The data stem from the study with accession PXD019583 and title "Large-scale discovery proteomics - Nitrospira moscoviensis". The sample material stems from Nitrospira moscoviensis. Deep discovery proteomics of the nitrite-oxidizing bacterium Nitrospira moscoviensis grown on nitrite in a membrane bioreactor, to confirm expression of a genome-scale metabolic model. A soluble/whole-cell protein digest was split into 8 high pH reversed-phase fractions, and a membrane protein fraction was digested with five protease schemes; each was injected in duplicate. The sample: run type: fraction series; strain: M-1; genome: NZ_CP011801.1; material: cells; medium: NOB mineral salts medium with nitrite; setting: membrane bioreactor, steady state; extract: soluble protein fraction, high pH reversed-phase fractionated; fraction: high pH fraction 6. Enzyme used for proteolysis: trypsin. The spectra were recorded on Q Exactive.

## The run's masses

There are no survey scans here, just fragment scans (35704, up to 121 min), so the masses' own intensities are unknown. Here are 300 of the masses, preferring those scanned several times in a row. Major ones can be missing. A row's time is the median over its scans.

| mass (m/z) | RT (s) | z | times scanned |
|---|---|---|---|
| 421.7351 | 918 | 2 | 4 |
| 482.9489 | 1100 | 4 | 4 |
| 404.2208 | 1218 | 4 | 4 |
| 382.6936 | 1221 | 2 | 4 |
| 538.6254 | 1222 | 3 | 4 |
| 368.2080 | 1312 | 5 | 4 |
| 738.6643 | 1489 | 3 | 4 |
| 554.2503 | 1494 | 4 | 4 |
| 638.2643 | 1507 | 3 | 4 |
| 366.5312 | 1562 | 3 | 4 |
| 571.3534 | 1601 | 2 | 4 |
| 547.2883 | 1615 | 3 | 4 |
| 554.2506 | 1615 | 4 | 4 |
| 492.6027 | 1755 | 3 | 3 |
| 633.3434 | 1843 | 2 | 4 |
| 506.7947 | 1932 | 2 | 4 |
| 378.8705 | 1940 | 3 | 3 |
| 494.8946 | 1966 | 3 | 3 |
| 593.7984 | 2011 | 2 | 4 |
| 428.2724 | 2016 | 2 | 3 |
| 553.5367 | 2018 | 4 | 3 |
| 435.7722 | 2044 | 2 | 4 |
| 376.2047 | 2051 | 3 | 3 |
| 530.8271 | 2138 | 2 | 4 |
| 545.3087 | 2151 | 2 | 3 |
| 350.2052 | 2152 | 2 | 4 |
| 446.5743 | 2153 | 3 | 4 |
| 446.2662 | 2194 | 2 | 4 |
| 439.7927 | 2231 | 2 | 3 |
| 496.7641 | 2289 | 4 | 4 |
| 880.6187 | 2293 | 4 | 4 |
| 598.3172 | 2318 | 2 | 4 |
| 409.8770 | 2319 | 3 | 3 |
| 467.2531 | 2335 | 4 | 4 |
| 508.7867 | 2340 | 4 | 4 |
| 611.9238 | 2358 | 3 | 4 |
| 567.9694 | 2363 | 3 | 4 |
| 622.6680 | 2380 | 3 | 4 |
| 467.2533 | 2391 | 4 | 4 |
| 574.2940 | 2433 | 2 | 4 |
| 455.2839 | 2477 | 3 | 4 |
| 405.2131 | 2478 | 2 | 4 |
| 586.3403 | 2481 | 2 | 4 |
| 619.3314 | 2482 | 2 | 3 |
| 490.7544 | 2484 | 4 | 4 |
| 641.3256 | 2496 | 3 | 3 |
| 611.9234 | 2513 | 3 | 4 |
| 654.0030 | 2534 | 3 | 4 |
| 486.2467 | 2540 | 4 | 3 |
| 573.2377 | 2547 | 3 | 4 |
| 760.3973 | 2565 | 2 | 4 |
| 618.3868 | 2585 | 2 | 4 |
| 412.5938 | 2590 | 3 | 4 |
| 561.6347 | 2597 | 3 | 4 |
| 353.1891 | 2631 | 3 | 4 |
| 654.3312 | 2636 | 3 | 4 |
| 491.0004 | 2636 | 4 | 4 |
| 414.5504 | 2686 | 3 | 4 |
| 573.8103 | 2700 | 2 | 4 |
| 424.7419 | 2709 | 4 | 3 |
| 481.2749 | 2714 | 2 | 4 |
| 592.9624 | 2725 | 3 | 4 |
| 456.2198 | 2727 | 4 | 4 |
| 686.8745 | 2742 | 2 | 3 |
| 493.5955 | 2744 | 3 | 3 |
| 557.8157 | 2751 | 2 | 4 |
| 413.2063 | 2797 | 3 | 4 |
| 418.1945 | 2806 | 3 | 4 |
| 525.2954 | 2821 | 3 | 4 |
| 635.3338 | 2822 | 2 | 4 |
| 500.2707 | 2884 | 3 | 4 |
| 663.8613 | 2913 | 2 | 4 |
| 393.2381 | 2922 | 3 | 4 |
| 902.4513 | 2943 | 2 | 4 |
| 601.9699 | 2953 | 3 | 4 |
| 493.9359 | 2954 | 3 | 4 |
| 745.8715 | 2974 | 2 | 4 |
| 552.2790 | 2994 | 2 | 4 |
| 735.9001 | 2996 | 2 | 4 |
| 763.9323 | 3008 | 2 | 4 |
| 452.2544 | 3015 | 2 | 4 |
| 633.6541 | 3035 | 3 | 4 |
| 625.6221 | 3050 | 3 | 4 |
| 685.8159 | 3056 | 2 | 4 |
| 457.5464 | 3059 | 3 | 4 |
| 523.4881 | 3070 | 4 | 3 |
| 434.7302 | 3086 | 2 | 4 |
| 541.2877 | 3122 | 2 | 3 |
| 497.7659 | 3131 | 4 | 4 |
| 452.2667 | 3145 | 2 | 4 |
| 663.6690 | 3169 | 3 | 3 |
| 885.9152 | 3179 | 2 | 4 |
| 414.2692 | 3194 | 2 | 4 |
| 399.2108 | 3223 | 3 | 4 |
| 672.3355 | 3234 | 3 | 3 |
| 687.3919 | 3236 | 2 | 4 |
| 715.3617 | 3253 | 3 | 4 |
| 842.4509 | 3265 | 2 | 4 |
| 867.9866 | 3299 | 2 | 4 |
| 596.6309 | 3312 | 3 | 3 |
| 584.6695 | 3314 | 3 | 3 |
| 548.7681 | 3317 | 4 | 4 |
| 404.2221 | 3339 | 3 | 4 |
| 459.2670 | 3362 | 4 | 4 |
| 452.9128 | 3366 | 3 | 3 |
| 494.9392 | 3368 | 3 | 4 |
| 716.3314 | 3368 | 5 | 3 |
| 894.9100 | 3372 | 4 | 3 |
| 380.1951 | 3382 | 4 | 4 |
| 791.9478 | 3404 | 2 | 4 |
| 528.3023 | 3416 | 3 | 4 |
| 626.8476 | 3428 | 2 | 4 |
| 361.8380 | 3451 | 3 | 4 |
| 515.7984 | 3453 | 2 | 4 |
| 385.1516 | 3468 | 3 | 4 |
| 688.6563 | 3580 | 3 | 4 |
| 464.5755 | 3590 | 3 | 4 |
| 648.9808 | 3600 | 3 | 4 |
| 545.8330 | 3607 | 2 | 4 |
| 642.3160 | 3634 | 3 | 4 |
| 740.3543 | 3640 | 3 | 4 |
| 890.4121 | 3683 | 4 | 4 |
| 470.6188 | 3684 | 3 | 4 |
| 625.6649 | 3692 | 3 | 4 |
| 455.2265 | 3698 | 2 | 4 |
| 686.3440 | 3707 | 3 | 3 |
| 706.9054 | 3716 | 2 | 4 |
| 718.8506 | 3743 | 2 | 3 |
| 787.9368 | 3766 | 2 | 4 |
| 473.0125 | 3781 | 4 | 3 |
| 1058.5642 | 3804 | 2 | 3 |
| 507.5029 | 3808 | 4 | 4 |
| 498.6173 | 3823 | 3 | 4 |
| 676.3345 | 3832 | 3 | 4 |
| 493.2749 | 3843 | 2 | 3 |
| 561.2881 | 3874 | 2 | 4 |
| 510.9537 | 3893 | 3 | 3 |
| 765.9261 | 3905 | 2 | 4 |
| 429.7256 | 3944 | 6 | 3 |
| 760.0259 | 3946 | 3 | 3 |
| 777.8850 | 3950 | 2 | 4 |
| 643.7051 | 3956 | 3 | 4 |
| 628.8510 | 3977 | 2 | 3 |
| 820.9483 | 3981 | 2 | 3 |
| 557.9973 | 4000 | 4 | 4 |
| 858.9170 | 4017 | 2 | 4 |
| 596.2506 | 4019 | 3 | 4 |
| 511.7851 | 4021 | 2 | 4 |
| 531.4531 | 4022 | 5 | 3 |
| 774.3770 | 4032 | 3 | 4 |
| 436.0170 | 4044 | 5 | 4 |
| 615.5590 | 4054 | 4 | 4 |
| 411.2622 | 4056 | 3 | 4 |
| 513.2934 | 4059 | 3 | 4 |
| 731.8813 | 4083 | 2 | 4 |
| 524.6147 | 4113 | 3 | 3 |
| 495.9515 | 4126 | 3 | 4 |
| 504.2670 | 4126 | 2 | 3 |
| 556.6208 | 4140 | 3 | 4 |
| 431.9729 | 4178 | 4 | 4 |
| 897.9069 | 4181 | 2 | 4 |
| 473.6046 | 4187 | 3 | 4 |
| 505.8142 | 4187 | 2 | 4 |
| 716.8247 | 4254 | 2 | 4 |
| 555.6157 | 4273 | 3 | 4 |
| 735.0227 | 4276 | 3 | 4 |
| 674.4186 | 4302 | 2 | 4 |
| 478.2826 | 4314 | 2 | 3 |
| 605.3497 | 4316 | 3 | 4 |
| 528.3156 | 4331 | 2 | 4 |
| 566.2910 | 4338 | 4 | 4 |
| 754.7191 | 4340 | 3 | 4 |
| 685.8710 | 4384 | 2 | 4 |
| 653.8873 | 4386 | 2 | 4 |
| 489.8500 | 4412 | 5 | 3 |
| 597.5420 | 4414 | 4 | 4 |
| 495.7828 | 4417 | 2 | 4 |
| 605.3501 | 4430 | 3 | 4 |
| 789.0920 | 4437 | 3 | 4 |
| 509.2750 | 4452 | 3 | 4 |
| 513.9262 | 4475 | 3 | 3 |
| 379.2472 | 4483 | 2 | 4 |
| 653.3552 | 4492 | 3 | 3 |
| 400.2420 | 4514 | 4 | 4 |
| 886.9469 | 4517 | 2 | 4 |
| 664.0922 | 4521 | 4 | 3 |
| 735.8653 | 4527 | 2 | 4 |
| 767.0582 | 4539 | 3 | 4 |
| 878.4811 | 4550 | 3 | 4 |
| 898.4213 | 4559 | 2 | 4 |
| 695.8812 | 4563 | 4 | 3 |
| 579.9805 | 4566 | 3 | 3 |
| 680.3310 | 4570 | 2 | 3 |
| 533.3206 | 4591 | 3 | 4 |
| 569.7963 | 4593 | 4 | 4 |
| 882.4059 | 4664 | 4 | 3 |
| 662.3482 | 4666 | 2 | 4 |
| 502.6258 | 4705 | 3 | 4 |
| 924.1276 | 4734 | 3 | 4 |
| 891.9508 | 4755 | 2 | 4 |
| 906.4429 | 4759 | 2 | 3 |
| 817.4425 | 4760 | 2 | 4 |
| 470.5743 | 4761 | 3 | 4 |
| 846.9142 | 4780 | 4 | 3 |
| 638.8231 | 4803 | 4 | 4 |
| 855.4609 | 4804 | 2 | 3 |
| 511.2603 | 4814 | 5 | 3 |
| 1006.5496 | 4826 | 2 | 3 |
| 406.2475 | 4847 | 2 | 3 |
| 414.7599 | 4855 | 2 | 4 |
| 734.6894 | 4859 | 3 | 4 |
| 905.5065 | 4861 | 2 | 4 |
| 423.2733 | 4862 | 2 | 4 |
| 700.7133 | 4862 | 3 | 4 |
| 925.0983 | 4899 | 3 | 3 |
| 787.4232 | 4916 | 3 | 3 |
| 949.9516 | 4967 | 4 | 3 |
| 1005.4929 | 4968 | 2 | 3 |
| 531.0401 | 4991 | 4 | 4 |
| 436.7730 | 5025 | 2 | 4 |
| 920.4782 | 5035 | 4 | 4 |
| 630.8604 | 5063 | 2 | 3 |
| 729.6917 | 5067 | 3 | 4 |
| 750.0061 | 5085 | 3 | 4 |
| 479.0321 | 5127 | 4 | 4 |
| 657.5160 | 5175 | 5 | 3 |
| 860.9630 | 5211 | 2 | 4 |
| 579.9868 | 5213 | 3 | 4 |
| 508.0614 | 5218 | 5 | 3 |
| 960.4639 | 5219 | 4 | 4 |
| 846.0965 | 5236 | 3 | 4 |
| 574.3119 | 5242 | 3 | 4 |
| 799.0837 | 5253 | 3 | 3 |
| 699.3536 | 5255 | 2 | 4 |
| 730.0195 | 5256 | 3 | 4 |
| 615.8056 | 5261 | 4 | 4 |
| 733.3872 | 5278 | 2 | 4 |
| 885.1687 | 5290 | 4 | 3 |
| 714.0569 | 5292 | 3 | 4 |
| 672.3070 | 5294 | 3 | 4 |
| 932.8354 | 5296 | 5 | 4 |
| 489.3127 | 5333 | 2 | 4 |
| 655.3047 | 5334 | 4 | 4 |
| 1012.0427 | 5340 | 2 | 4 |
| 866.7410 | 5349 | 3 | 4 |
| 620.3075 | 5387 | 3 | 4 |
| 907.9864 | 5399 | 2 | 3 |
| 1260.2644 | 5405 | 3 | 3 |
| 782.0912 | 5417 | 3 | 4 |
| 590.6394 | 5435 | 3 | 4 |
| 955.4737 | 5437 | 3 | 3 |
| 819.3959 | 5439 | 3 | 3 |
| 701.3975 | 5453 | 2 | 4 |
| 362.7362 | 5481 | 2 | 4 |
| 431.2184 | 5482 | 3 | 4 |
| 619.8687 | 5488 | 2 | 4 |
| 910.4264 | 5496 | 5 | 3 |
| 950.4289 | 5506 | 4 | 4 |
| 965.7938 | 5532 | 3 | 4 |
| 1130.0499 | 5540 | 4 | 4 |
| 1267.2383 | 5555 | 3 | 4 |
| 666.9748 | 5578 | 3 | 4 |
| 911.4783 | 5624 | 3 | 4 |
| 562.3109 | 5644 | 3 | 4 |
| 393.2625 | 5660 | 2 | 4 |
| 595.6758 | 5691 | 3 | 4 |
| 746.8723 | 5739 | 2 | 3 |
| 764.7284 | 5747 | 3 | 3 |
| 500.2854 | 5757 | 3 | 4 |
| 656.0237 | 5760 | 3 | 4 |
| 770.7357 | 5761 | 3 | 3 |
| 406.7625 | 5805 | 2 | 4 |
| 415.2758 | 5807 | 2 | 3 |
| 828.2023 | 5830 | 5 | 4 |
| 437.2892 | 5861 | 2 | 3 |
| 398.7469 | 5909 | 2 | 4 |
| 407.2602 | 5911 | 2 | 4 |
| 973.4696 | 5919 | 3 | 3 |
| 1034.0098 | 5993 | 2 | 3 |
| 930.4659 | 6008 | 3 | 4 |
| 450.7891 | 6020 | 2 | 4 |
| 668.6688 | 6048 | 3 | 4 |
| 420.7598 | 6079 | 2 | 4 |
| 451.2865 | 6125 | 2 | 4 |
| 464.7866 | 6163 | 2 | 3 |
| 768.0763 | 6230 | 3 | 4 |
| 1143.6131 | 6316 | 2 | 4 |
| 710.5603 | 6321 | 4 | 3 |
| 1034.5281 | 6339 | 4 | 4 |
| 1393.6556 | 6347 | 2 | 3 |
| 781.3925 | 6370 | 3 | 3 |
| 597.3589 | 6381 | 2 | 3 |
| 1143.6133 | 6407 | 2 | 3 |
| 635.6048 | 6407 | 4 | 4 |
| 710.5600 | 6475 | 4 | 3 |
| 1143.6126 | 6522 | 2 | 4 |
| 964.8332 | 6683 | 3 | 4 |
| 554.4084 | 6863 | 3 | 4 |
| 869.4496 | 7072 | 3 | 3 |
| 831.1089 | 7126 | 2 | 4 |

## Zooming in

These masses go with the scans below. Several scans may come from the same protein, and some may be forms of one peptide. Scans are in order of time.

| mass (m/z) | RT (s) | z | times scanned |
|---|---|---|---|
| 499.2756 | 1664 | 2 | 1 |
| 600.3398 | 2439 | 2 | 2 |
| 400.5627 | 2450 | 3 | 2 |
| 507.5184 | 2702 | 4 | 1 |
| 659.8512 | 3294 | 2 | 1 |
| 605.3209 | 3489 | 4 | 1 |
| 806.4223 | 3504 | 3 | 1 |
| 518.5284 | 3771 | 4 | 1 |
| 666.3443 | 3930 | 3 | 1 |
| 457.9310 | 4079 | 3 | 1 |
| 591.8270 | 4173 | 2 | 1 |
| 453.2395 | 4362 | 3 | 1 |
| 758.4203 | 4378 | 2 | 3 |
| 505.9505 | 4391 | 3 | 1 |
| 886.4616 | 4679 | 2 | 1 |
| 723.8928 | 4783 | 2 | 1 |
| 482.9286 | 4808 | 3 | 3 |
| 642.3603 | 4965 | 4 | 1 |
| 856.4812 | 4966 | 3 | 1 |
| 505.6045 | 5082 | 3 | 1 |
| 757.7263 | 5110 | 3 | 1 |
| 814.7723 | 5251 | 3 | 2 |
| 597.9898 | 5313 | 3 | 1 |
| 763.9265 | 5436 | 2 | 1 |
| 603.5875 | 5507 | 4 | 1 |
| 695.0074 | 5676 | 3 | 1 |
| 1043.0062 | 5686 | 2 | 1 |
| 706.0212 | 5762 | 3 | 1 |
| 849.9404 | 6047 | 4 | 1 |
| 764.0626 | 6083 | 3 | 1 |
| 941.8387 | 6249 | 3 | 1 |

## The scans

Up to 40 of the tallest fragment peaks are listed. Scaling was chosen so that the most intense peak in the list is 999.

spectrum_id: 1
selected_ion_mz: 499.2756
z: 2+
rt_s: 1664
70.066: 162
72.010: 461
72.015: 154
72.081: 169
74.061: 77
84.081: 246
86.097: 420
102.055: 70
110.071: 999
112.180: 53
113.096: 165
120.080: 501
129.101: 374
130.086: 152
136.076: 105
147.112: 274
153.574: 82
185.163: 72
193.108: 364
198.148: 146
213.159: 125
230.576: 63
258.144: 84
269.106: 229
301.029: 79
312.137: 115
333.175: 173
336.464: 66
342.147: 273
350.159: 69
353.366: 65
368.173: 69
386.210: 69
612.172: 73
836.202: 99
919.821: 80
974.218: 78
Ion assignments:
mz,ion
147.112,y1 +K
333.175,y3 +GE
269.106,b2 +HM
368.173,b3 +V
129.101,y1-H2O
130.086,y1-NH3
258.144,y2-H2O
350.159,b3-H2O
72.081,immonium V
84.081,immonium K-NH3
86.097,immonium L/I
102.055,immonium E
110.071,immonium H
Peptide call: HMVIALGEK (prob. 95%)
Source protein: Ribose-5-phosphate isomerase A (rpiA, A0A0K2G6W0)

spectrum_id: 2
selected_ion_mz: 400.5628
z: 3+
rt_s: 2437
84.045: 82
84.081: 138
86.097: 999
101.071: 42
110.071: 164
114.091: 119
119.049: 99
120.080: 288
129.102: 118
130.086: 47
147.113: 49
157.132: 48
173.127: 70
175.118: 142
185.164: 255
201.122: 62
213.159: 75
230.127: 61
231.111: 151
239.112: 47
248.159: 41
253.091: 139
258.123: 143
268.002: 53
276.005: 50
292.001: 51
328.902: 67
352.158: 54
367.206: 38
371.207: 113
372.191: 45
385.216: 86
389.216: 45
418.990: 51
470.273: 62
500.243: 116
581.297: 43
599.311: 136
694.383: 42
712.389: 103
Ion assignments:
mz,ion
147.113,y1 +K
248.159,y2 +T
385.216,y3 +H
500.243,y4 +D
599.311,y5 +V
712.389,y6 +L
389.216,b3 +QFI
129.102,y1-H2O
130.086,y1-NH3
367.206,y3-H2O
581.297,y5-H2O
694.383,y6-H2O
258.123,b2-H2O
371.207,b3-H2O
372.191,b3-NH3
470.273,b4-H2O
101.071,a1
185.164,internal IV-CO
213.159,internal IV
239.112,internal HT
253.091,internal DH
352.158,internal VDH
84.045,immonium Q-NH3
84.081,immonium K-NH3
86.097,immonium L/I
110.071,immonium H
120.080,immonium F
Peptide call: QFIVLVDHTK (prob. 99%)
Source protein: Ribose-5-phosphate isomerase A (rpiA, A0A0K2G6W0)

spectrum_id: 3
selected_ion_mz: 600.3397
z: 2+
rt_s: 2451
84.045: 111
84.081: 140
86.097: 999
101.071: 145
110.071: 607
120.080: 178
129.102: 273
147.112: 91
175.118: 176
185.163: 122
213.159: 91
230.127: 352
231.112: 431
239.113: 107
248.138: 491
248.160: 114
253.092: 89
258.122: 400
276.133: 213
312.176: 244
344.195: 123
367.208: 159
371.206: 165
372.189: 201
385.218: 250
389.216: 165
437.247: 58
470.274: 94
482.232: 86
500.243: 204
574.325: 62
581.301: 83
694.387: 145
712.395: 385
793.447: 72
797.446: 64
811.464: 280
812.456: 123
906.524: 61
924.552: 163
The same neutral mass as scan 2, at another charge and at about the same time. The peaks in common include that scan's b3, y1, y2, y3, y4 and y6.
Ion assignments:
mz,ion
147.112,y1 +K
248.160,y2 +T
385.218,y3 +H
500.243,y4 +D
712.395,y6 +LV
811.464,y7 +V
924.552,y8 +I
276.133,b2 +QF
389.216,b3 +I
129.102,y1-H2O
367.208,y3-H2O
482.232,y4-H2O
581.301,y5-H2O
694.387,y6-H2O
793.447,y7-H2O
258.122,b2-H2O
371.206,b3-H2O
372.189,b3-NH3
470.274,b4-H2O
797.446,b7-H2O
101.071,a1
248.138,a2
185.163,internal IV-CO
213.159,internal IV
239.113,internal HT
253.092,internal DH
84.045,immonium Q-NH3
84.081,immonium K-NH3
86.097,immonium L/I
110.071,immonium H
120.080,immonium F
Peptide call: QFIVLVDHTK (prob. 99%)
Source protein: Ribose-5-phosphate isomerase A (rpiA, A0A0K2G6W0)

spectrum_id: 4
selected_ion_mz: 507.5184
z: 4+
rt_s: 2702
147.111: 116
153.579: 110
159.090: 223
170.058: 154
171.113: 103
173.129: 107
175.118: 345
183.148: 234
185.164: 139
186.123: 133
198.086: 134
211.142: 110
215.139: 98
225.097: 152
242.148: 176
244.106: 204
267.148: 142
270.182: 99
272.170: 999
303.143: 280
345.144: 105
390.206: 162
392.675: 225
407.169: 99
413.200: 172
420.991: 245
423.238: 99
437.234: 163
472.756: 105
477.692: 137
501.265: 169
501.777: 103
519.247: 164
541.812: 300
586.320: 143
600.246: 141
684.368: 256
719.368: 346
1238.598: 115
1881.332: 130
Ion assignments:
mz,ion
175.118,y1 +R
390.206,y3 +QS
519.247,y4 +E
719.368,y6 +SI
423.238,y12+++
225.097,b2 +HS
437.234,b7++
472.756,b8++ +A
501.265,b9++ +G
586.320,b11++ +LG
242.148,internal LAG
Peptide call: HSLREHLAGLGHSIEQSR (prob. 99%)
Source protein: Chromosome partition protein Smc (smc, A0A0K2G869)

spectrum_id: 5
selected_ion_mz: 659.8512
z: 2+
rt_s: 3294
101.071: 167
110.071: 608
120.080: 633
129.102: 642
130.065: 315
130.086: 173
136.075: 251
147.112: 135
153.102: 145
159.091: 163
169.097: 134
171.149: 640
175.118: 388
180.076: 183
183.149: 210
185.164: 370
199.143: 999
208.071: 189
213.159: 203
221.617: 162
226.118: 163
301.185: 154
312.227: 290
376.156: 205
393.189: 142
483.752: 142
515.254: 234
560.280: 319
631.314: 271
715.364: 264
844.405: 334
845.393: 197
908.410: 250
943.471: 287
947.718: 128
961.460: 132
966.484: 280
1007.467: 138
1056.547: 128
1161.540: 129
Ion assignments:
mz,ion
175.118,y1 +R
393.189,y3 +AM(ox)
908.410,y8
199.143,b2 +VV
312.227,b3 +I
515.254,y5-CH4SO
171.149,a2
Peptide call: VVIVESLADAM(ox)R (prob. 90%)
Source protein: Chromosome partition protein Smc (smc, A0A0K2G869)

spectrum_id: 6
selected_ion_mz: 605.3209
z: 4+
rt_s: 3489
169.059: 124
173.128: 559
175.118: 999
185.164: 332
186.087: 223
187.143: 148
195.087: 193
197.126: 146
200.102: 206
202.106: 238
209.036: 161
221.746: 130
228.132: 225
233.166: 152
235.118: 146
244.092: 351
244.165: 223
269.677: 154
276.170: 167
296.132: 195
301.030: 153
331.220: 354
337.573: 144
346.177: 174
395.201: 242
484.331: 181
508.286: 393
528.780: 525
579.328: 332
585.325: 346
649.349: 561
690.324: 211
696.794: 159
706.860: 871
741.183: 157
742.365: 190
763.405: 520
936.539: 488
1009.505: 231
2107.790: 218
Ion assignments:
mz,ion
175.118,y1 +R
331.220,y2 +R
528.780,y9++
585.325,y10++ +I
649.349,y11++ +Q
706.860,y12++ +D
763.405,y13++ +I
195.087,b2 +GH
296.132,b3 +T
395.201,b4 +V
508.286,b5 +I
579.328,b6 +A
186.087,internal QG
200.102,internal AQ
228.132,internal LN
244.092,internal DQ
Peptide call: GHTVIAQGQIDQILNASPQDRR isolated at M+1 (prob. 99%)
Source protein: Chromosome partition protein Smc (smc, A0A0K2G869)

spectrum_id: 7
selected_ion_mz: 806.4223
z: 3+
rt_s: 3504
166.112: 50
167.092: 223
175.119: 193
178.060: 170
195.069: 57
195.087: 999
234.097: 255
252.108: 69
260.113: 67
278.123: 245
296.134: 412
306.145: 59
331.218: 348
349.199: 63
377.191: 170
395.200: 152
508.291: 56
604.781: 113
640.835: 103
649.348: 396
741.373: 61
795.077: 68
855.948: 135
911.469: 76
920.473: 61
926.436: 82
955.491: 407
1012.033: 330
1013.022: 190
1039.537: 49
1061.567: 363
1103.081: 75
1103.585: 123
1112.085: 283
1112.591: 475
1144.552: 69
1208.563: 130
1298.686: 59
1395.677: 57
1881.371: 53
Ion assignments:
mz,ion
175.119,y1 +R
331.218,y2 +R
166.112,y2++
649.348,y11++
855.948,y15++
955.491,y17++ +AQ
1012.033,y18++ +I
1061.567,y19++ +V
1112.085,y20++ +T
195.087,b2 +GH
296.134,b3 +T
395.200,b4 +V
508.291,b5 +I
926.436,y8-NH3
1039.537,y9-NH3
640.835,y11-NH3++
1395.677,y12-NH3
911.469,y16-NH3++
1103.081,y20-H2O++
1103.585,y20-NH3++
278.123,b3-H2O
377.191,b4-H2O
167.092,a2
1112.591,y20++ M+1
Peptide call: GHTVIAQGQIDQILNASPQDRR (prob. 90%)
Source protein: Chromosome partition protein Smc (smc, A0A0K2G869)

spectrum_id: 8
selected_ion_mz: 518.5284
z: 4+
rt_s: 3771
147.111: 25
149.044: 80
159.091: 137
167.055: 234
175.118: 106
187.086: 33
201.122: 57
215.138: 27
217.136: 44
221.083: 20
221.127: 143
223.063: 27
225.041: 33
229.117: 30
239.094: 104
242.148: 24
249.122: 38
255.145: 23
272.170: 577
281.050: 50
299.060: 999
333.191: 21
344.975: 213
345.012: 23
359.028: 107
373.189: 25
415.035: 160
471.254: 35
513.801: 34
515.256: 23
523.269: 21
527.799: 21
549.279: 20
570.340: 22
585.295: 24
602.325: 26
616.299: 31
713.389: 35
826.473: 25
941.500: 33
Ion assignments:
mz,ion
175.118,y1 +R
272.170,y2 +P
515.256,y4 +QD
616.299,y5 +T
585.295,b5
713.389,b6 +K
826.473,b7 +I
941.500,b8 +D
471.254,b8++
527.799,b9++ +I
255.145,y2-NH3
249.122,y4-H2O++
215.138,a2
159.091,immonium W
Peptide call: ELRGEKIDIITWTQDPR isolated at M+1 (prob. 99%)
Source protein: Transcription termination/antitermination protein NusA (nusA, A0A0K2GIS2)

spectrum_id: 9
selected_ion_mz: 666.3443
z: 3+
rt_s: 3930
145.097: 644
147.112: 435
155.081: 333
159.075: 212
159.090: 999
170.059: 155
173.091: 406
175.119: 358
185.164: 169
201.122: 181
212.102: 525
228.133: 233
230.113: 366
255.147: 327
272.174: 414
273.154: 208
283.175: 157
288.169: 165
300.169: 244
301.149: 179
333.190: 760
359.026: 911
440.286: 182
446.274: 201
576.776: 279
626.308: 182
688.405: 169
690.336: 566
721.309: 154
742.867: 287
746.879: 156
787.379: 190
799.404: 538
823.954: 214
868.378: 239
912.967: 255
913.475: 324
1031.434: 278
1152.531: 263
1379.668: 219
Ion assignments:
mz,ion
147.112,y1 +K
333.190,y2 +W
446.274,y3 +L
688.405,y5 +LE
742.867,y11++
799.404,y12++ +I
912.967,y15++ +GAV
173.091,b2 +AT
230.113,b3 +G
301.149,b4 +A
155.081,b2-H2O
212.102,b3-H2O
145.097,a2
273.154,a4
159.075,internal TG
228.133,internal GAV
272.174,internal LW-CO
300.169,internal LW
159.090,immonium W
913.475,y15++ M+1
Peptide call: ATGAVIC(cam)LHRDDLELWK (prob. 99%)
Source protein: Putative Hydrolase, beta-lactamase-like (NITMOv2_3709, A0A0K2GGN3)

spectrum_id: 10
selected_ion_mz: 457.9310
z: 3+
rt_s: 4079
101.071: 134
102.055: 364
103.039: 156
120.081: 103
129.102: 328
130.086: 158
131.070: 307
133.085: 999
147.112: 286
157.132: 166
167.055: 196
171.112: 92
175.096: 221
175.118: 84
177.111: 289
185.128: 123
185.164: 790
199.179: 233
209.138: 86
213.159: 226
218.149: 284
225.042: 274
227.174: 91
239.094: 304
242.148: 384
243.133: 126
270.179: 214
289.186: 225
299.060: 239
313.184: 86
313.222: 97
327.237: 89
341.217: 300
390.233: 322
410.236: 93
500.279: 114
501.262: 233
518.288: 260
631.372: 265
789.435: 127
Ion assignments:
mz,ion
147.112,y1 +K
218.149,y2 +A
289.186,y3 +A
390.233,y4 +T
518.288,y5 +Q
631.372,y6 +L
789.435,y8 +SA
213.159,b2 +VI
270.179,b3 +G
341.217,b4 +A
129.102,y1-H2O
130.086,y1-NH3
500.279,y5-H2O
501.262,y5-NH3
185.164,a2
313.222,a4
157.132,internal AI-CO
171.112,internal IG
185.128,internal AI
242.148,internal LQ
243.133,internal IE
313.184,internal ALQ
101.071,immonium Q
102.055,immonium E
Peptide call: VIGAIESALQTAAK (prob. 99%)
Source protein: Transcription termination/antitermination protein NusA (nusA, A0A0K2GIS2)

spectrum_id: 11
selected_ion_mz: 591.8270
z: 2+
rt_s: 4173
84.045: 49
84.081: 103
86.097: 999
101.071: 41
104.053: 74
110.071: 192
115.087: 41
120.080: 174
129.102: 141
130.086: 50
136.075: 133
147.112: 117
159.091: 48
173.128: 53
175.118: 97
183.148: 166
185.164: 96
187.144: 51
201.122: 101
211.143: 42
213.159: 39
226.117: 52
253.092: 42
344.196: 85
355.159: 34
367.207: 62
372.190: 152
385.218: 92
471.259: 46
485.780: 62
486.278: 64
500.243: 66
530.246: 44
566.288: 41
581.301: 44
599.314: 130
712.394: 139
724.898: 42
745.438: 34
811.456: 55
Compared with scan 3, this peptide measures about 17.03 Da lighter. The peaks in common include that scan's y1, y3, y4, y6 and y7. Moved by the same mass: that scan's b3 to 372.190.
Ion assignments:
mz,ion
147.112,y1 +K
385.218,y3 +HT
500.243,y4 +D
599.314,y5 +V
712.394,y6 +L
811.456,y7 +V
372.190,b3 +(pyro)-QFI
471.259,b4 +V
129.102,y1-H2O
130.086,y1-NH3
367.207,y3-H2O
581.301,y5-H2O
355.159,b3-NH3
84.045,a1
344.196,a3
185.164,internal IV-CO
213.159,internal IV
253.092,internal DH
84.081,immonium K-NH3
86.097,immonium L/I
101.071,immonium Q
110.071,immonium H
120.080,immonium F
Peptide call: (pyro)-QFIVLVDHTK (prob. 99%)
Source protein: Ribose-5-phosphate isomerase A (rpiA, A0A0K2G6W0)

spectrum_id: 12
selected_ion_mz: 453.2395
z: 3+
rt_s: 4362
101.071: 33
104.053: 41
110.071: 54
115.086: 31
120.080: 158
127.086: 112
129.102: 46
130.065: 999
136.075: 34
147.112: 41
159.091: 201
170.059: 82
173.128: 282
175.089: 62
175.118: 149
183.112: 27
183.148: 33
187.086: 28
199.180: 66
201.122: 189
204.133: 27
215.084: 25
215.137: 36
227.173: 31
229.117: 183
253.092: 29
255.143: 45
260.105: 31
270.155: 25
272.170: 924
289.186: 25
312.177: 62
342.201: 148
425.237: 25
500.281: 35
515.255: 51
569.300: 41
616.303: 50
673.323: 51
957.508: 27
Ion assignments:
mz,ion
175.118,y1 +R
272.170,y2 +P
515.255,y4 +QD
616.303,y5 +T
229.117,b2 +ID
342.201,b3 +I
255.143,y2-NH3
201.122,a2
199.180,internal II-CO
215.137,internal IT
227.173,internal II
101.071,immonium Q
159.091,immonium W
Peptide call: IDIITWTQDPR (prob. 99%)
Source protein: Transcription termination/antitermination protein NusA (nusA, A0A0K2GIS2)

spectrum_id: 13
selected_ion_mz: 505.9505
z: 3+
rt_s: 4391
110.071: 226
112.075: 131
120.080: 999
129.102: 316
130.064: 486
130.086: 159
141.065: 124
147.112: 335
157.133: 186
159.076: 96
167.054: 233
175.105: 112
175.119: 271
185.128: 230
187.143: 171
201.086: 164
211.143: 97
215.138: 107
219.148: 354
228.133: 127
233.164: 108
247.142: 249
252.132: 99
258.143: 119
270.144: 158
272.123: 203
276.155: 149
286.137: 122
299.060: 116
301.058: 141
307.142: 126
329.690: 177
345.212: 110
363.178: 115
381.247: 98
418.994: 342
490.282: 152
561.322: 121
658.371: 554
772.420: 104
Ion assignments:
mz,ion
147.112,y1 +K
276.155,y2 +E
490.282,y4 +TI
561.322,y5 +A
658.371,y6 +P
329.690,y6++
772.420,y7 +N
247.142,b2 +VF
129.102,y1-H2O
130.086,y1-NH3
258.143,y2-H2O
219.148,a2
157.133,internal IA-CO
185.128,internal IA
187.143,internal TI-CO
201.086,internal AE
215.138,internal TI
228.133,internal LN
252.132,internal PAT-H2O
270.144,internal PAT
272.123,internal AEA
120.080,immonium F
Peptide call: VFIAEALNPATIEK (prob. 99%)
Source protein: Transcription termination/antitermination protein NusA (nusA, A0A0K2GIS2)

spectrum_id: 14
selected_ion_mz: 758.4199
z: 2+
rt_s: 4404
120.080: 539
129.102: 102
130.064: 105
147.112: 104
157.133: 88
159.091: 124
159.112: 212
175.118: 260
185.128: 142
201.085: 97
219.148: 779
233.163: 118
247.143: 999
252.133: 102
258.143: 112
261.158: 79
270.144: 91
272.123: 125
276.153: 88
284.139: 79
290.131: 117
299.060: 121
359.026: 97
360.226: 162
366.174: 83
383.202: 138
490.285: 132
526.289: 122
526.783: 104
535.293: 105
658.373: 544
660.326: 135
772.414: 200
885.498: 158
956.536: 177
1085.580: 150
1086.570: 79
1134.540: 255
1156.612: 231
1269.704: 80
Same neutral mass as scan 13, in a different charge state and at about the same time. Recurring here: scan 13's b2, y1, y2, y4, y6 and y7.
Ion assignments:
mz,ion
147.112,y1 +K
276.153,y2 +E
490.285,y4 +TI
658.373,y6 +PA
772.414,y7 +N
885.498,y8 +L
956.536,y9 +A
1085.580,y10 +E
1156.612,y11 +A
1269.704,y12 +I
247.143,b2 +VF
360.226,b3 +I
129.102,y1-H2O
258.143,y2-H2O
219.148,a2
157.133,internal IA-CO
185.128,internal IA
201.085,internal AE
233.163,internal FI-CO
252.133,internal PAT-H2O
261.158,internal FI
270.144,internal PAT
272.123,internal AEA
120.080,immonium F
Peptide call: VFIAEALNPATIEK (prob. 99%)
Source protein: Transcription termination/antitermination protein NusA (nusA, A0A0K2GIS2)

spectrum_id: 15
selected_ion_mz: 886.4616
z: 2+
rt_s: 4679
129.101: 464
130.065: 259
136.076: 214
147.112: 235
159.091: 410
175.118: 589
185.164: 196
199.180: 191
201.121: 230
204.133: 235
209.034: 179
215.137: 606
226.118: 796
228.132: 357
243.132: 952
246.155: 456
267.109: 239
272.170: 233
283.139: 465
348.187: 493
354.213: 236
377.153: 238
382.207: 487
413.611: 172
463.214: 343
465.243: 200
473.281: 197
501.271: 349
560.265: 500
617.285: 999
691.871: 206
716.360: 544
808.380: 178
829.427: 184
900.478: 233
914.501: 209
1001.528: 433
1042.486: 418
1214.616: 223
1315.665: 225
Ion assignments:
mz,ion
147.112,y1 +K
204.133,y2 +G
348.187,y4 +GS
463.214,y5 +N(deam)
560.265,y6 +P
617.285,y7 +G
716.360,y8 +V
829.427,y9 +I
900.478,y10 +A
1001.528,y11 +T
501.271,y11++
691.871,y15++
243.132,b2 +IE
129.101,y1-H2O
215.137,a2
201.121,internal VT
226.118,internal PQ
283.139,internal PQG
382.207,internal PQGV
Peptide call: IEFPQGVTAIVGPN(deam)GSGK (prob. 99%)
Source protein: Chromosome partition protein Smc (smc, A0A0K2G869)

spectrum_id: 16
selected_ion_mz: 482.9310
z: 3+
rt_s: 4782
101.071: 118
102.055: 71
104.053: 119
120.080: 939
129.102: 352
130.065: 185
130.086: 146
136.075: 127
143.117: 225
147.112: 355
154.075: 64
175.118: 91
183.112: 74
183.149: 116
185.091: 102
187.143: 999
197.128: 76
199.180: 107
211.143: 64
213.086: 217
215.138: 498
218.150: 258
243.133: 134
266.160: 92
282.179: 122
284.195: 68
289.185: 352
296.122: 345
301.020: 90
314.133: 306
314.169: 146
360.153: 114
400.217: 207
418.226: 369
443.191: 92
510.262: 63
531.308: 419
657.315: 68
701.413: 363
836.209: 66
Ion assignments:
mz,ion
147.112,y1 +K
218.150,y2 +A
289.185,y3 +A
418.226,y4 +E
531.308,y5 +I
266.160,y5++
701.413,y7 +GL
215.138,b2 +TL
129.102,y1-H2O
130.086,y1-NH3
400.217,y4-H2O
197.128,b2-H2O
657.315,b6-H2O
187.143,a2
185.091,internal PD-CO
213.086,internal PD
243.133,internal IE
284.195,internal GLI
296.122,internal PDT-H2O
314.133,internal PDT
314.169,internal IEA
360.153,internal FPD
102.055,immonium E
120.080,immonium F
Peptide call: TLFPDTAGLIEAAK (prob. 99%)
Source protein: Thiazole synthase (thiG, A0A0K2GH65)

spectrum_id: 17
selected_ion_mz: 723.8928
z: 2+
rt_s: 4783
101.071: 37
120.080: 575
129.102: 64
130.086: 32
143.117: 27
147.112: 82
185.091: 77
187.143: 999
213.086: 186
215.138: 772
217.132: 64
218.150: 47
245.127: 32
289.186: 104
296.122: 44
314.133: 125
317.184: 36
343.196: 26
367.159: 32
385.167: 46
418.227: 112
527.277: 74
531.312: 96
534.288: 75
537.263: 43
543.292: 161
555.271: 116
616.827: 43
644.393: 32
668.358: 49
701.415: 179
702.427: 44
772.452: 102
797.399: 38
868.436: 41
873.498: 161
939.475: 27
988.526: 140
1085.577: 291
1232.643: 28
Same neutral mass as scan 16, at another charge and at about the same time. Recurring here: scan 16's b2, y1, y2, y3, y4, y5 and y7.
Ion assignments:
mz,ion
147.112,y1 +K
218.150,y2 +A
289.186,y3 +A
418.227,y4 +E
531.312,y5 +I
644.393,y6 +L
701.415,y7 +G
772.452,y8 +A
873.498,y9 +T
988.526,y10 +D
1085.577,y11 +P
543.292,y11++
1232.643,y12 +F
616.827,y12++
215.138,b2 +TL
129.102,y1-H2O
130.086,y1-NH3
534.288,y11-H2O++
187.143,a2
185.091,internal PD-CO
213.086,internal PD
217.132,internal FP-CO
245.127,internal FP
296.122,internal PDT-H2O
314.133,internal PDT
343.196,internal TAGL
385.167,internal PDTA
555.271,internal PDTAGL
120.080,immonium F
Peptide call: TLFPDTAGLIEAAK (prob. 99%)
Source protein: Thiazole synthase (thiG, A0A0K2GH65)

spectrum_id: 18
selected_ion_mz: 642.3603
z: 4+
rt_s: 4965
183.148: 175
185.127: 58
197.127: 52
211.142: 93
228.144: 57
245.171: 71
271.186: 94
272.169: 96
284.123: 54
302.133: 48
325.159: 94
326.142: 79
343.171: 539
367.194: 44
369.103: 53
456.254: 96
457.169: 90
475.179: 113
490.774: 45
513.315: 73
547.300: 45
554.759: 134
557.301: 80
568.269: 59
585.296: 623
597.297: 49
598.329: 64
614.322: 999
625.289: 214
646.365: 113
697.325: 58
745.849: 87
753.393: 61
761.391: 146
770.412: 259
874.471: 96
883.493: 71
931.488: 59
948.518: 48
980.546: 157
Ion assignments:
mz,ion
272.169,y2 +PR
513.315,y4 +QI
770.412,y6 +QE
883.493,y7 +I
980.546,y8 +P
490.774,y8++
547.300,b4
646.365,b5 +V
761.391,b6 +D
874.471,b7 +L
931.488,b8 +G
753.393,y6-NH3
284.123,internal TEA-H2O
302.133,internal TEA
Peptide call: RNYLVDLGKTEAILPIQEQIPR (prob. 90%)
Source protein: Transcription termination/antitermination protein NusA (nusA, A0A0K2GIS2)

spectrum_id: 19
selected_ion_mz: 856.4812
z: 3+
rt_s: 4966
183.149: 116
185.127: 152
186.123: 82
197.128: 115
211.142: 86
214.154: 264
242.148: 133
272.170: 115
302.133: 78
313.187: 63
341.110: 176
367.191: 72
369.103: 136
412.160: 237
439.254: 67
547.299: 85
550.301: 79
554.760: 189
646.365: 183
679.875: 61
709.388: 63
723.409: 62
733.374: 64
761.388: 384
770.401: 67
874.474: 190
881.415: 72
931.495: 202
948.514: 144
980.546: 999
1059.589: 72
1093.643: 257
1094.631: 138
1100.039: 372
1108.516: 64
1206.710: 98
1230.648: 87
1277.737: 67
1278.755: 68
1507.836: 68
Ion assignments:
mz,ion
272.170,y2 +PR
770.401,y6
980.546,y8 +PI
1093.643,y9 +L
1206.710,y10 +I
1277.737,y11 +A
1507.836,y13 +TE
547.299,b4
646.365,b5 +V
761.388,b6 +D
874.474,b7 +L
931.495,b8 +G
1059.589,b9 +K
183.149,internal LP-CO
185.127,internal AI
186.123,internal GK
211.142,internal LP
214.154,internal IQ-CO
242.148,internal IQ
302.133,internal TEA
709.388,internal PIQEQI
Peptide call: RNYLVDLGKTEAILPIQEQIPR isolated at M+1 (prob. 99%)
Source protein: Transcription termination/antitermination protein NusA (nusA, A0A0K2GIS2)

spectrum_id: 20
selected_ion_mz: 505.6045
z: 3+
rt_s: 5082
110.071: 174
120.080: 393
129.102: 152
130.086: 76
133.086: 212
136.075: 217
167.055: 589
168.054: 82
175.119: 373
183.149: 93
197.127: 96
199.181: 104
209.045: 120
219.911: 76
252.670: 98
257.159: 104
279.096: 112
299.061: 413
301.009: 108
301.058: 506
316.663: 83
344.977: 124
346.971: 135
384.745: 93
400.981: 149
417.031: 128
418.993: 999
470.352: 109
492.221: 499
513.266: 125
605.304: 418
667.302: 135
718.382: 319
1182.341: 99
Ion assignments:
mz,ion
175.119,y1 +R
492.221,y4 +GME
605.304,y5 +L
718.382,y6 +I
513.266,b5
667.302,b7-NH3
Peptide call: QGDLVNGIILGMER (prob. 90%)
Source protein: Transcription termination/antitermination protein NusA (nusA, A0A0K2GIS2)

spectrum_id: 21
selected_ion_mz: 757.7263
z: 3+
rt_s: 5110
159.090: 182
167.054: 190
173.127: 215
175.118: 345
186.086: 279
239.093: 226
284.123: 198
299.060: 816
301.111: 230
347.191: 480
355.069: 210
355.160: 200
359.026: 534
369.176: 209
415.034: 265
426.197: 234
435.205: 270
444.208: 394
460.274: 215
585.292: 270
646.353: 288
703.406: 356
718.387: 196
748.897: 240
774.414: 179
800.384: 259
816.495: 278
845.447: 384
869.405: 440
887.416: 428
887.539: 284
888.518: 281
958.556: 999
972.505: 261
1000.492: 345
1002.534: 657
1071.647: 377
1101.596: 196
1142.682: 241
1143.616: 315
Ion assignments:
mz,ion
347.191,y3 +AEK
460.274,y4 +I
646.353,y5 +W
774.414,y6 +Q
845.447,y7 +A
1143.616,y10 +GQL
585.292,b5
800.384,b7 +SQ
887.416,b8 +S
444.208,b8++
1000.492,b9 +L
869.405,b8-H2O
435.205,b8-H2O++
972.505,a9
159.090,immonium W
Peptide call: RLGEESQSLQGQLAQWIAEK (prob. 99%)
Source protein: Chromosome partition protein Smc (smc, A0A0K2G869)

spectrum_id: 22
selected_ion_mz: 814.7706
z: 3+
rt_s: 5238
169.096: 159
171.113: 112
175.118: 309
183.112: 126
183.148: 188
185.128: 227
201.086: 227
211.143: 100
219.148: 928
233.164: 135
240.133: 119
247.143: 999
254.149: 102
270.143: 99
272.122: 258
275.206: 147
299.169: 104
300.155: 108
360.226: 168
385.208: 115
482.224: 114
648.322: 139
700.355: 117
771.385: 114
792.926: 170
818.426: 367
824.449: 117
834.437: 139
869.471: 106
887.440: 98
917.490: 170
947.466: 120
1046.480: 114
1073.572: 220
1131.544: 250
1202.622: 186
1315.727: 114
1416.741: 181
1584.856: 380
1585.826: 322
Against scan 13, the neutral mass is about 926.46 Da heavier. Recurring here: that scan's b2. Shifted by that mass, divided by the ion's charge: that scan's y1 to 1073.572 (y9 here), y2 to 1202.622 (y10 here), y4 to 1416.741 (y12 here), y6 to 1584.856 (y14 here), y6++ to 792.926 (y14++ here).
Ion assignments:
mz,ion
275.206,y2 +KK
648.322,y5 +DEE
818.426,y7 +GI
917.490,y8 +V
1073.572,y9 +K(fo)
1202.622,y10 +E
1315.727,y11 +I
1416.741,y12 +T
1584.856,y14 +PA
792.926,y14++
247.143,b2 +VF
360.226,b3 +I
219.148,a2
169.096,internal PA
171.113,internal GI
185.128,internal IA
201.086,internal AE
270.143,internal PAT
272.122,internal AEA
299.169,internal ALN
385.208,internal EK(fo)V
Peptide call: VFIAEALNPATIEK(fo)VGIDEEKK (prob. 90%)
Source protein: Transcription termination/antitermination protein NusA (nusA, A0A0K2GIS2)

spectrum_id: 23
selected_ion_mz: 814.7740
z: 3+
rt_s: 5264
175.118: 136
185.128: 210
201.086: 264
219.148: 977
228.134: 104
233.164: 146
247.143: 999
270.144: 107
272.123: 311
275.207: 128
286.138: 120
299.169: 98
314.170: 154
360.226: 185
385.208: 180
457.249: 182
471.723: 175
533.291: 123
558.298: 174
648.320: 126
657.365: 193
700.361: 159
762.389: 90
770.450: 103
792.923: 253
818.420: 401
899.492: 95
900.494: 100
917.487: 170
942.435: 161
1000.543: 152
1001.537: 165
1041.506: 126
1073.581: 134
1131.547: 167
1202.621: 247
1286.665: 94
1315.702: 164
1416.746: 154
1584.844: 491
Same precursor as scan 22 and at about the same time. Shared peaks include that scan's y7, y8, y9, y10, y11, y12, y14 and y14++.
Ion assignments:
mz,ion
275.207,y2 +KK
533.291,y4 +EE
648.320,y5 +D
818.420,y7 +GI
917.487,y8 +V
1073.581,y9 +K(fo)
1202.621,y10 +E
1315.702,y11 +I
1416.746,y12 +T
1584.844,y14 +PA
792.923,y14++
247.143,b2 +VF
360.226,b3 +I
700.361,y12-NH3++
219.148,a2
185.128,internal IA
201.086,internal AE
228.134,internal LN
270.144,internal PAT
272.123,internal AEA
286.138,internal EK(fo)
299.169,internal ALN
314.170,internal IAE
385.208,internal EK(fo)V
Peptide call: VFIAEALNPATIEK(fo)VGIDEEKK (prob. 90%)
Source protein: Transcription termination/antitermination protein NusA (nusA, A0A0K2GIS2)

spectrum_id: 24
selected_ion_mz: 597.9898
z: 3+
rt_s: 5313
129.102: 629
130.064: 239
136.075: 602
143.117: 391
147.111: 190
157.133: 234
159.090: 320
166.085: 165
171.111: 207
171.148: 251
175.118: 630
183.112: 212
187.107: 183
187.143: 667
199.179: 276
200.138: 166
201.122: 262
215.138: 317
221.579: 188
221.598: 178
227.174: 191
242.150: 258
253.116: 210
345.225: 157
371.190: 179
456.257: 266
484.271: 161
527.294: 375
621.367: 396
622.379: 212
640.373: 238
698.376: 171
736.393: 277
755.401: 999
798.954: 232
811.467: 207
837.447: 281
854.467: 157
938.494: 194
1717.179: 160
Ion assignments:
mz,ion
175.118,y1 +R
345.225,y3 +LG
621.367,y5 +YL
736.393,y6 +D
837.447,y7 +T
938.494,y8 +T
456.257,b4
527.294,b5 +A
640.373,b6 +L
755.401,b7 +D
854.467,b8 +V
622.379,b6-H2O
143.117,internal LG-CO
171.111,internal LG
183.112,internal VT-H2O
199.179,internal LL-CO
201.122,internal VT
227.174,internal LL
371.190,internal LADA
136.075,immonium Y
Peptide call: RLADALDVTTDYLLGR (prob. 99%)
Source protein: Putative transcriptional regulator, XRE family (NITMOv2_3044, A0A0K2GF29)

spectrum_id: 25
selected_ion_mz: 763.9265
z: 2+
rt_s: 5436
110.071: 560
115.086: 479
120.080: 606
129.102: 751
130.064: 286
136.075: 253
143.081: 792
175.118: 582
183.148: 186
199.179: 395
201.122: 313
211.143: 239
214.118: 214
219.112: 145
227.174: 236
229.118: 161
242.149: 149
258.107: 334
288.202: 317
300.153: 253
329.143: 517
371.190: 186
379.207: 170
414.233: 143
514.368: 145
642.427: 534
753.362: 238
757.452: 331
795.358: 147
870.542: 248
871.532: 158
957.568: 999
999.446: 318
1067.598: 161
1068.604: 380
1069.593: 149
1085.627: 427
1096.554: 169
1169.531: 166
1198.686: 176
Ion assignments:
mz,ion
175.118,y1 +R
288.202,y2 +L
514.368,y4 +LI
642.427,y5 +Q
757.452,y6 +D
870.542,y7 +L
957.568,y8 +S
1085.627,y9 +Q
143.081,b2 +AA
214.118,b3 +A
329.143,b4 +D
1068.604,y9-NH3
115.086,a2
199.179,internal LI-CO
201.122,internal SL
227.174,internal LI
229.118,internal DL
242.149,internal LQ
258.107,internal AAD
300.153,internal ADL
371.190,internal AADL
Peptide call: AAADLQSLDQLILR (prob. 99%)
Source protein: Chromosome partition protein Smc (smc, A0A0K2G869)

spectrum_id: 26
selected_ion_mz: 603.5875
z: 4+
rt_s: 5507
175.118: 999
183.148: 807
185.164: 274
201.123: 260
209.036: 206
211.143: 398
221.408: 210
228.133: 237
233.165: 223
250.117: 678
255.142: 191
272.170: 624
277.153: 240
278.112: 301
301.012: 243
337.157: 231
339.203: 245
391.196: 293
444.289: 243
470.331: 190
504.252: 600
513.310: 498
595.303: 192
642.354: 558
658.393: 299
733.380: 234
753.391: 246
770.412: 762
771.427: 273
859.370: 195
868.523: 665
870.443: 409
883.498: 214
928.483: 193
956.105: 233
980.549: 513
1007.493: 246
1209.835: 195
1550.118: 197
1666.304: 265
Ion assignments:
mz,ion
175.118,y1 +R
272.170,y2 +P
513.310,y4 +QI
642.354,y5 +E
770.412,y6 +Q
883.498,y7 +I
980.549,y8 +P
278.112,b2 +NY
391.196,b3 +L
255.142,y2-NH3
753.391,y6-NH3
250.117,a2
183.148,internal LP-CO
211.143,internal LP
277.153,internal YL
339.203,internal PIQ
Peptide call: NYLVDLGKTEAILPIQEQIPR isolated at M+1 (prob. 90%)
Source protein: Transcription termination/antitermination protein NusA (nusA, A0A0K2GIS2)

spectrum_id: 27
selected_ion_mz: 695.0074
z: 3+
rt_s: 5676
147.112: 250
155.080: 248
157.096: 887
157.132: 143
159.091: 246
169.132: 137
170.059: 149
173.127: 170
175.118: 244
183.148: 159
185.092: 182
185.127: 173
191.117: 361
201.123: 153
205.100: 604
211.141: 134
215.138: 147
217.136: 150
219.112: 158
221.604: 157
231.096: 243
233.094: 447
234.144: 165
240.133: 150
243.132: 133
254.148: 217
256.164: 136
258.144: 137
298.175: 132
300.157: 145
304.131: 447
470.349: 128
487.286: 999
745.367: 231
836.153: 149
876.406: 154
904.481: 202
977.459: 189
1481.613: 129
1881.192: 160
Ion assignments:
mz,ion
147.112,y1 +K
234.144,y2 +S
487.286,y5 +PGV
745.367,y7 +EE
876.406,y8 +M
977.459,y9 +T
233.094,b2 +TM
304.131,b3 +A
300.157,y6-NH3++
205.100,a2
240.133,internal GVT-H2O
254.148,internal PGV
256.164,internal AIA
258.144,internal GVT
Peptide call: TMAIADSLFGVTMEEPGVSK (prob. 90%)
Source protein: Chromosome partition protein Smc (smc, A0A0K2G869)

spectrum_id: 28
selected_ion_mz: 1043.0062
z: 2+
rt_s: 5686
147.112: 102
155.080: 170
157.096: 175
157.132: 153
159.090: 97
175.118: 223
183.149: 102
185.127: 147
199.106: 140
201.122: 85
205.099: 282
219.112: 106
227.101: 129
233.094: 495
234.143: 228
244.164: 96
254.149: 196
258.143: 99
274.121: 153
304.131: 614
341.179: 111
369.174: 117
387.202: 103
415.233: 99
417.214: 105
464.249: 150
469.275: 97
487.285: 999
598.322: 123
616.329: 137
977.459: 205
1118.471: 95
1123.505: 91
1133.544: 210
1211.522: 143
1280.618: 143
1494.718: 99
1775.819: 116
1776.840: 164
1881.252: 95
Ion assignments:
mz,ion
147.112,y1 +K
234.143,y2 +S
487.285,y5 +PGV
616.329,y6 +E
977.459,y9 +TME
1133.544,y11 +GV
1280.618,y12 +F
233.094,b2 +TM
304.131,b3 +A
417.214,b4 +I
469.275,y5-H2O
598.322,y6-H2O
205.099,a2
155.080,internal PG
157.096,internal GV
157.132,internal AI-CO
185.127,internal AI
199.106,internal EP-CO
201.122,internal SL
227.101,internal EP
254.149,internal PGV
258.143,internal GVT
341.179,internal PGVS
387.202,internal MAIA
Peptide call: TMAIADSLFGVTMEEPGVSK isolated at M+2 (prob. 99%)
Source protein: Chromosome partition protein Smc (smc, A0A0K2G869)

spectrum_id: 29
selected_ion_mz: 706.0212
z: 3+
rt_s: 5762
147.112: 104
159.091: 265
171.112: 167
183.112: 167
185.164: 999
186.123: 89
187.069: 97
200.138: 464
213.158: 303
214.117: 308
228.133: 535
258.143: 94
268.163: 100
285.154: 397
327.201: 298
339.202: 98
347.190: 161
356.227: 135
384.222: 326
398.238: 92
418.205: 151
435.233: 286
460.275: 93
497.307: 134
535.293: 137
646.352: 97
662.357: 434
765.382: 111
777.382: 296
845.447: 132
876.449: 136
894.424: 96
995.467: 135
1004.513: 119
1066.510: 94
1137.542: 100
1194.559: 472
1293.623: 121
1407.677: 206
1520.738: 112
Ion assignments:
mz,ion
147.112,y1 +K
347.190,y3 +AE
460.275,y4 +I
646.352,y5 +W
845.447,y7 +AQ
171.112,b2 +LG
258.143,y2-H2O
159.091,immonium W
Peptide call: LGEESQSLQ(deam)GQLAQWIAEK (prob. 35%); else LGEESQSLQGQ(deam)LAQWIAEK (prob. 25%); else LGEESQ(deam)SLQGQLAQWIAEK (prob. 20%); else LGEESQSLQGQLAQWIAEK isolated at M+1 (prob. 10%)
Source protein: Chromosome partition protein Smc (smc, A0A0K2G869)

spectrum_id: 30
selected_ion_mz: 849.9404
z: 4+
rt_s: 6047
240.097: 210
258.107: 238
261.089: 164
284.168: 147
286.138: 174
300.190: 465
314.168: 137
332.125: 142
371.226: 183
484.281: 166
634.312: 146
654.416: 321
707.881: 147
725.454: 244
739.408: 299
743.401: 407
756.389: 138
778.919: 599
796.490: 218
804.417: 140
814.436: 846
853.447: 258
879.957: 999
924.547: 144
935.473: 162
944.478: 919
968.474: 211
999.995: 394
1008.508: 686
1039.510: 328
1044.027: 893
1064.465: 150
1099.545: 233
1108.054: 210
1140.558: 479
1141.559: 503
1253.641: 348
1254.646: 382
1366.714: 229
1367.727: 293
Ion assignments:
mz,ion
707.881,y12++
743.401,y13++ +A
778.919,y14++ +A
814.436,y15++ +A
879.957,y16++ +M
944.478,y17++ +E
1008.508,y18++ +Q
1044.027,y19++ +A
1108.054,y20++ +Q
654.416,b6
725.454,b7 +A
796.490,b8 +A
924.547,b9 +Q
935.473,y17-H2O++
999.995,y18-NH3++
1099.545,y20-NH3++
240.097,internal QE-H2O
258.107,internal QE
261.089,internal EM
314.168,internal AEL
332.125,internal EMA
Peptide call: IKAELVAAQEQQAQEMAAAQTVEAALEELRR isolated at M+1 (prob. 85%)
Source protein: Chromosome partition protein Smc (smc, A0A0K2G869)

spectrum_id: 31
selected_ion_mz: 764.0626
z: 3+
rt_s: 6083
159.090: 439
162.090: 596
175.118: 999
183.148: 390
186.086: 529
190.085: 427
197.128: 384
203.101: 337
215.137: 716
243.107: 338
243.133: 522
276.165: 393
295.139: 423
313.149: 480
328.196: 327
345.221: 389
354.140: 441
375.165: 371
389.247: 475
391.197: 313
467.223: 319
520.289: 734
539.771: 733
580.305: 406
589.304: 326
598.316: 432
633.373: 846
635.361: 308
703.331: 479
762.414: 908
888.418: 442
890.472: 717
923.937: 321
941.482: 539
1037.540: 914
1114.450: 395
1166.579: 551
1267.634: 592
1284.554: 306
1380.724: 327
Ion assignments:
mz,ion
175.118,y1 +R
276.165,y2 +T
389.247,y3 +I
520.289,y4 +M
633.373,y5 +L
762.414,y6 +E
890.472,y7 +Q
1037.540,y8 +F
1166.579,y9 +E
1267.634,y10 +T
1380.724,y11 +L
243.133,b2 +LE
598.316,b7
467.223,b6-H2O
580.305,b7-H2O
215.137,a2
186.086,internal GGA
243.107,internal GGAG
295.139,internal PSQ-H2O
313.149,internal PSQ
Peptide call: LEGGAGLPSQLTEFQELMITR (prob. 99%)
Source protein: Chromosome partition protein Smc (smc, A0A0K2G869)

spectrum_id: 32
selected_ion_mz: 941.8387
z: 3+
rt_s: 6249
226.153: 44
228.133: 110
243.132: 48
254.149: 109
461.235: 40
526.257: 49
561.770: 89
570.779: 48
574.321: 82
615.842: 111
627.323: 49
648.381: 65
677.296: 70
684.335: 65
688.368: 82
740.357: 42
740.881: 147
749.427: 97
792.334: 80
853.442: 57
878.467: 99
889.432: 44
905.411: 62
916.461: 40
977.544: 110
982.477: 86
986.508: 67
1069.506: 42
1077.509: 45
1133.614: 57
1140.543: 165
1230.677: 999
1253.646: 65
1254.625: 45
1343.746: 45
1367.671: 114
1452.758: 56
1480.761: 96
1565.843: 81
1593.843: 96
Ion assignments:
mz,ion
648.381,y6
749.427,y7 +T
878.467,y8 +E
977.544,y9 +V
1133.614,y11 +GV
1230.677,y12 +P
615.842,y12++
1343.746,y13 +I
740.357,b6
853.442,b7 +L
982.477,b8 +E
1069.506,b9 +S
1140.543,b10 +A
570.779,b10++
1253.646,b11 +L
627.323,b11++
1367.671,b12 +N
684.335,b12++
1480.761,b13 +L
740.881,b13++
1593.843,b14 +I
574.321,y5-NH3
526.257,b9-H2O++
561.770,b10-H2O++
1452.758,a13
1565.843,a14
228.133,internal LN
243.132,internal EL
254.149,internal PGV
Peptide call: IDRPEELESALNLIPGVVETGLFVGR (prob. 99%)
Source protein: Ribose-5-phosphate isomerase A (rpiA, A0A0K2G6W0)

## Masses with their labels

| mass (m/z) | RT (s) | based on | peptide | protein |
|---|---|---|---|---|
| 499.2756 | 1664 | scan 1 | HMVIALGEK | rpiA |
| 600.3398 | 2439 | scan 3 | QFIVLVDHTK | rpiA |
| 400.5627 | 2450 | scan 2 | QFIVLVDHTK | rpiA |
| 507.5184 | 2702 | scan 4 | HSLREHLAGLGHSIEQSR | smc |
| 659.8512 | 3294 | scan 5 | VVIVESLADAM(ox)R | smc |
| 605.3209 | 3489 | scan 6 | GHTVIAQGQIDQILNASPQDRR isolated at M+1 | smc |
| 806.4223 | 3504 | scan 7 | GHTVIAQGQIDQILNASPQDRR | smc |
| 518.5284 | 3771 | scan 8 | ELRGEKIDIITWTQDPR isolated at M+1 | nusA |
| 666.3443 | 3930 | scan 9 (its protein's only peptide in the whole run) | ATGAVIC(cam)LHRDDLELWK | Putative Hydrolase, beta-lactamase-like (A0A0K2GGN3) (rests on one peptide) |
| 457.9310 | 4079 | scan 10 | VIGAIESALQTAAK | nusA |
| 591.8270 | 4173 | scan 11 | (pyro)-QFIVLVDHTK | rpiA |
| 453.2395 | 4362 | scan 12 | IDIITWTQDPR | nusA |
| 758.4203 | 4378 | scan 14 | VFIAEALNPATIEK | nusA |
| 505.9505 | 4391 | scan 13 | VFIAEALNPATIEK | nusA |
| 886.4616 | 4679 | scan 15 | IEFPQGVTAIVGPN(deam)GSGK | smc |
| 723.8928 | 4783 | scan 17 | TLFPDTAGLIEAAK | thiG |
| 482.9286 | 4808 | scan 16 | TLFPDTAGLIEAAK | thiG |
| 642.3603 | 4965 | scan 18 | RNYLVDLGKTEAILPIQEQIPR | nusA |
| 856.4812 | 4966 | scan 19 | RNYLVDLGKTEAILPIQEQIPR isolated at M+1 | nusA |
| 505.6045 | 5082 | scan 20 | QGDLVNGIILGMER | nusA |
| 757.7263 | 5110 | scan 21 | RLGEESQSLQGQLAQWIAEK | smc |
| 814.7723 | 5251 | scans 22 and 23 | VFIAEALNPATIEK(fo)VGIDEEKK | nusA |
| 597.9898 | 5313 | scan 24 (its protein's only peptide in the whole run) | RLADALDVTTDYLLGR | Putative transcriptional regulator, XRE family (A0A0K2GF29) (rests on one peptide) |
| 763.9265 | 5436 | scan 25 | AAADLQSLDQLILR | smc |
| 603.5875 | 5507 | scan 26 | NYLVDLGKTEAILPIQEQIPR isolated at M+1 | nusA |
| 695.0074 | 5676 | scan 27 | TMAIADSLFGVTMEEPGVSK | smc |
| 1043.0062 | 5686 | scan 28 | TMAIADSLFGVTMEEPGVSK isolated at M+2 | smc |
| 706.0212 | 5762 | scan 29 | LGEESQSLQ(deam)GQLAQWIAEK (uncertain) | smc |
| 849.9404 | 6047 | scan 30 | IKAELVAAQEQQAQEMAAAQTVEAALEELRR isolated at M+1 | smc |
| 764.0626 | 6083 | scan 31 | LEGGAGLPSQLTEFQELMITR | smc |
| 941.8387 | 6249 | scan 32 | IDRPEELESALNLIPGVVETGLFVGR | rpiA |

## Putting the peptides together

- Scans 1, 2, 3, 11 and 32: 3 peptides of Ribose-5-phosphate isomerase A (rpiA, A0A0K2G6W0). These scans cover residues 38-46, 118-127 and 188-213 of its 233 residues.
- Scans 4, 5, 6, 7, 15, 21, 25, 27, 28, 29, 30 and 31: 10 peptides of Chromosome partition protein Smc (smc, A0A0K2G869). These scans cover residues 19-36, 93-113, 148-169, 479-492, 638-649, 782-801, 865-882, 902-932 and 1197-1216 of its 1228 residues.
- Scans 8, 10, 12, 13, 14, 18, 19, 20, 22, 23 and 26: 8 peptides of Transcription termination/antitermination protein NusA (nusA, A0A0K2GIS2). These scans cover residues 23-36, 134-169 and 264-302 of its 389 residues.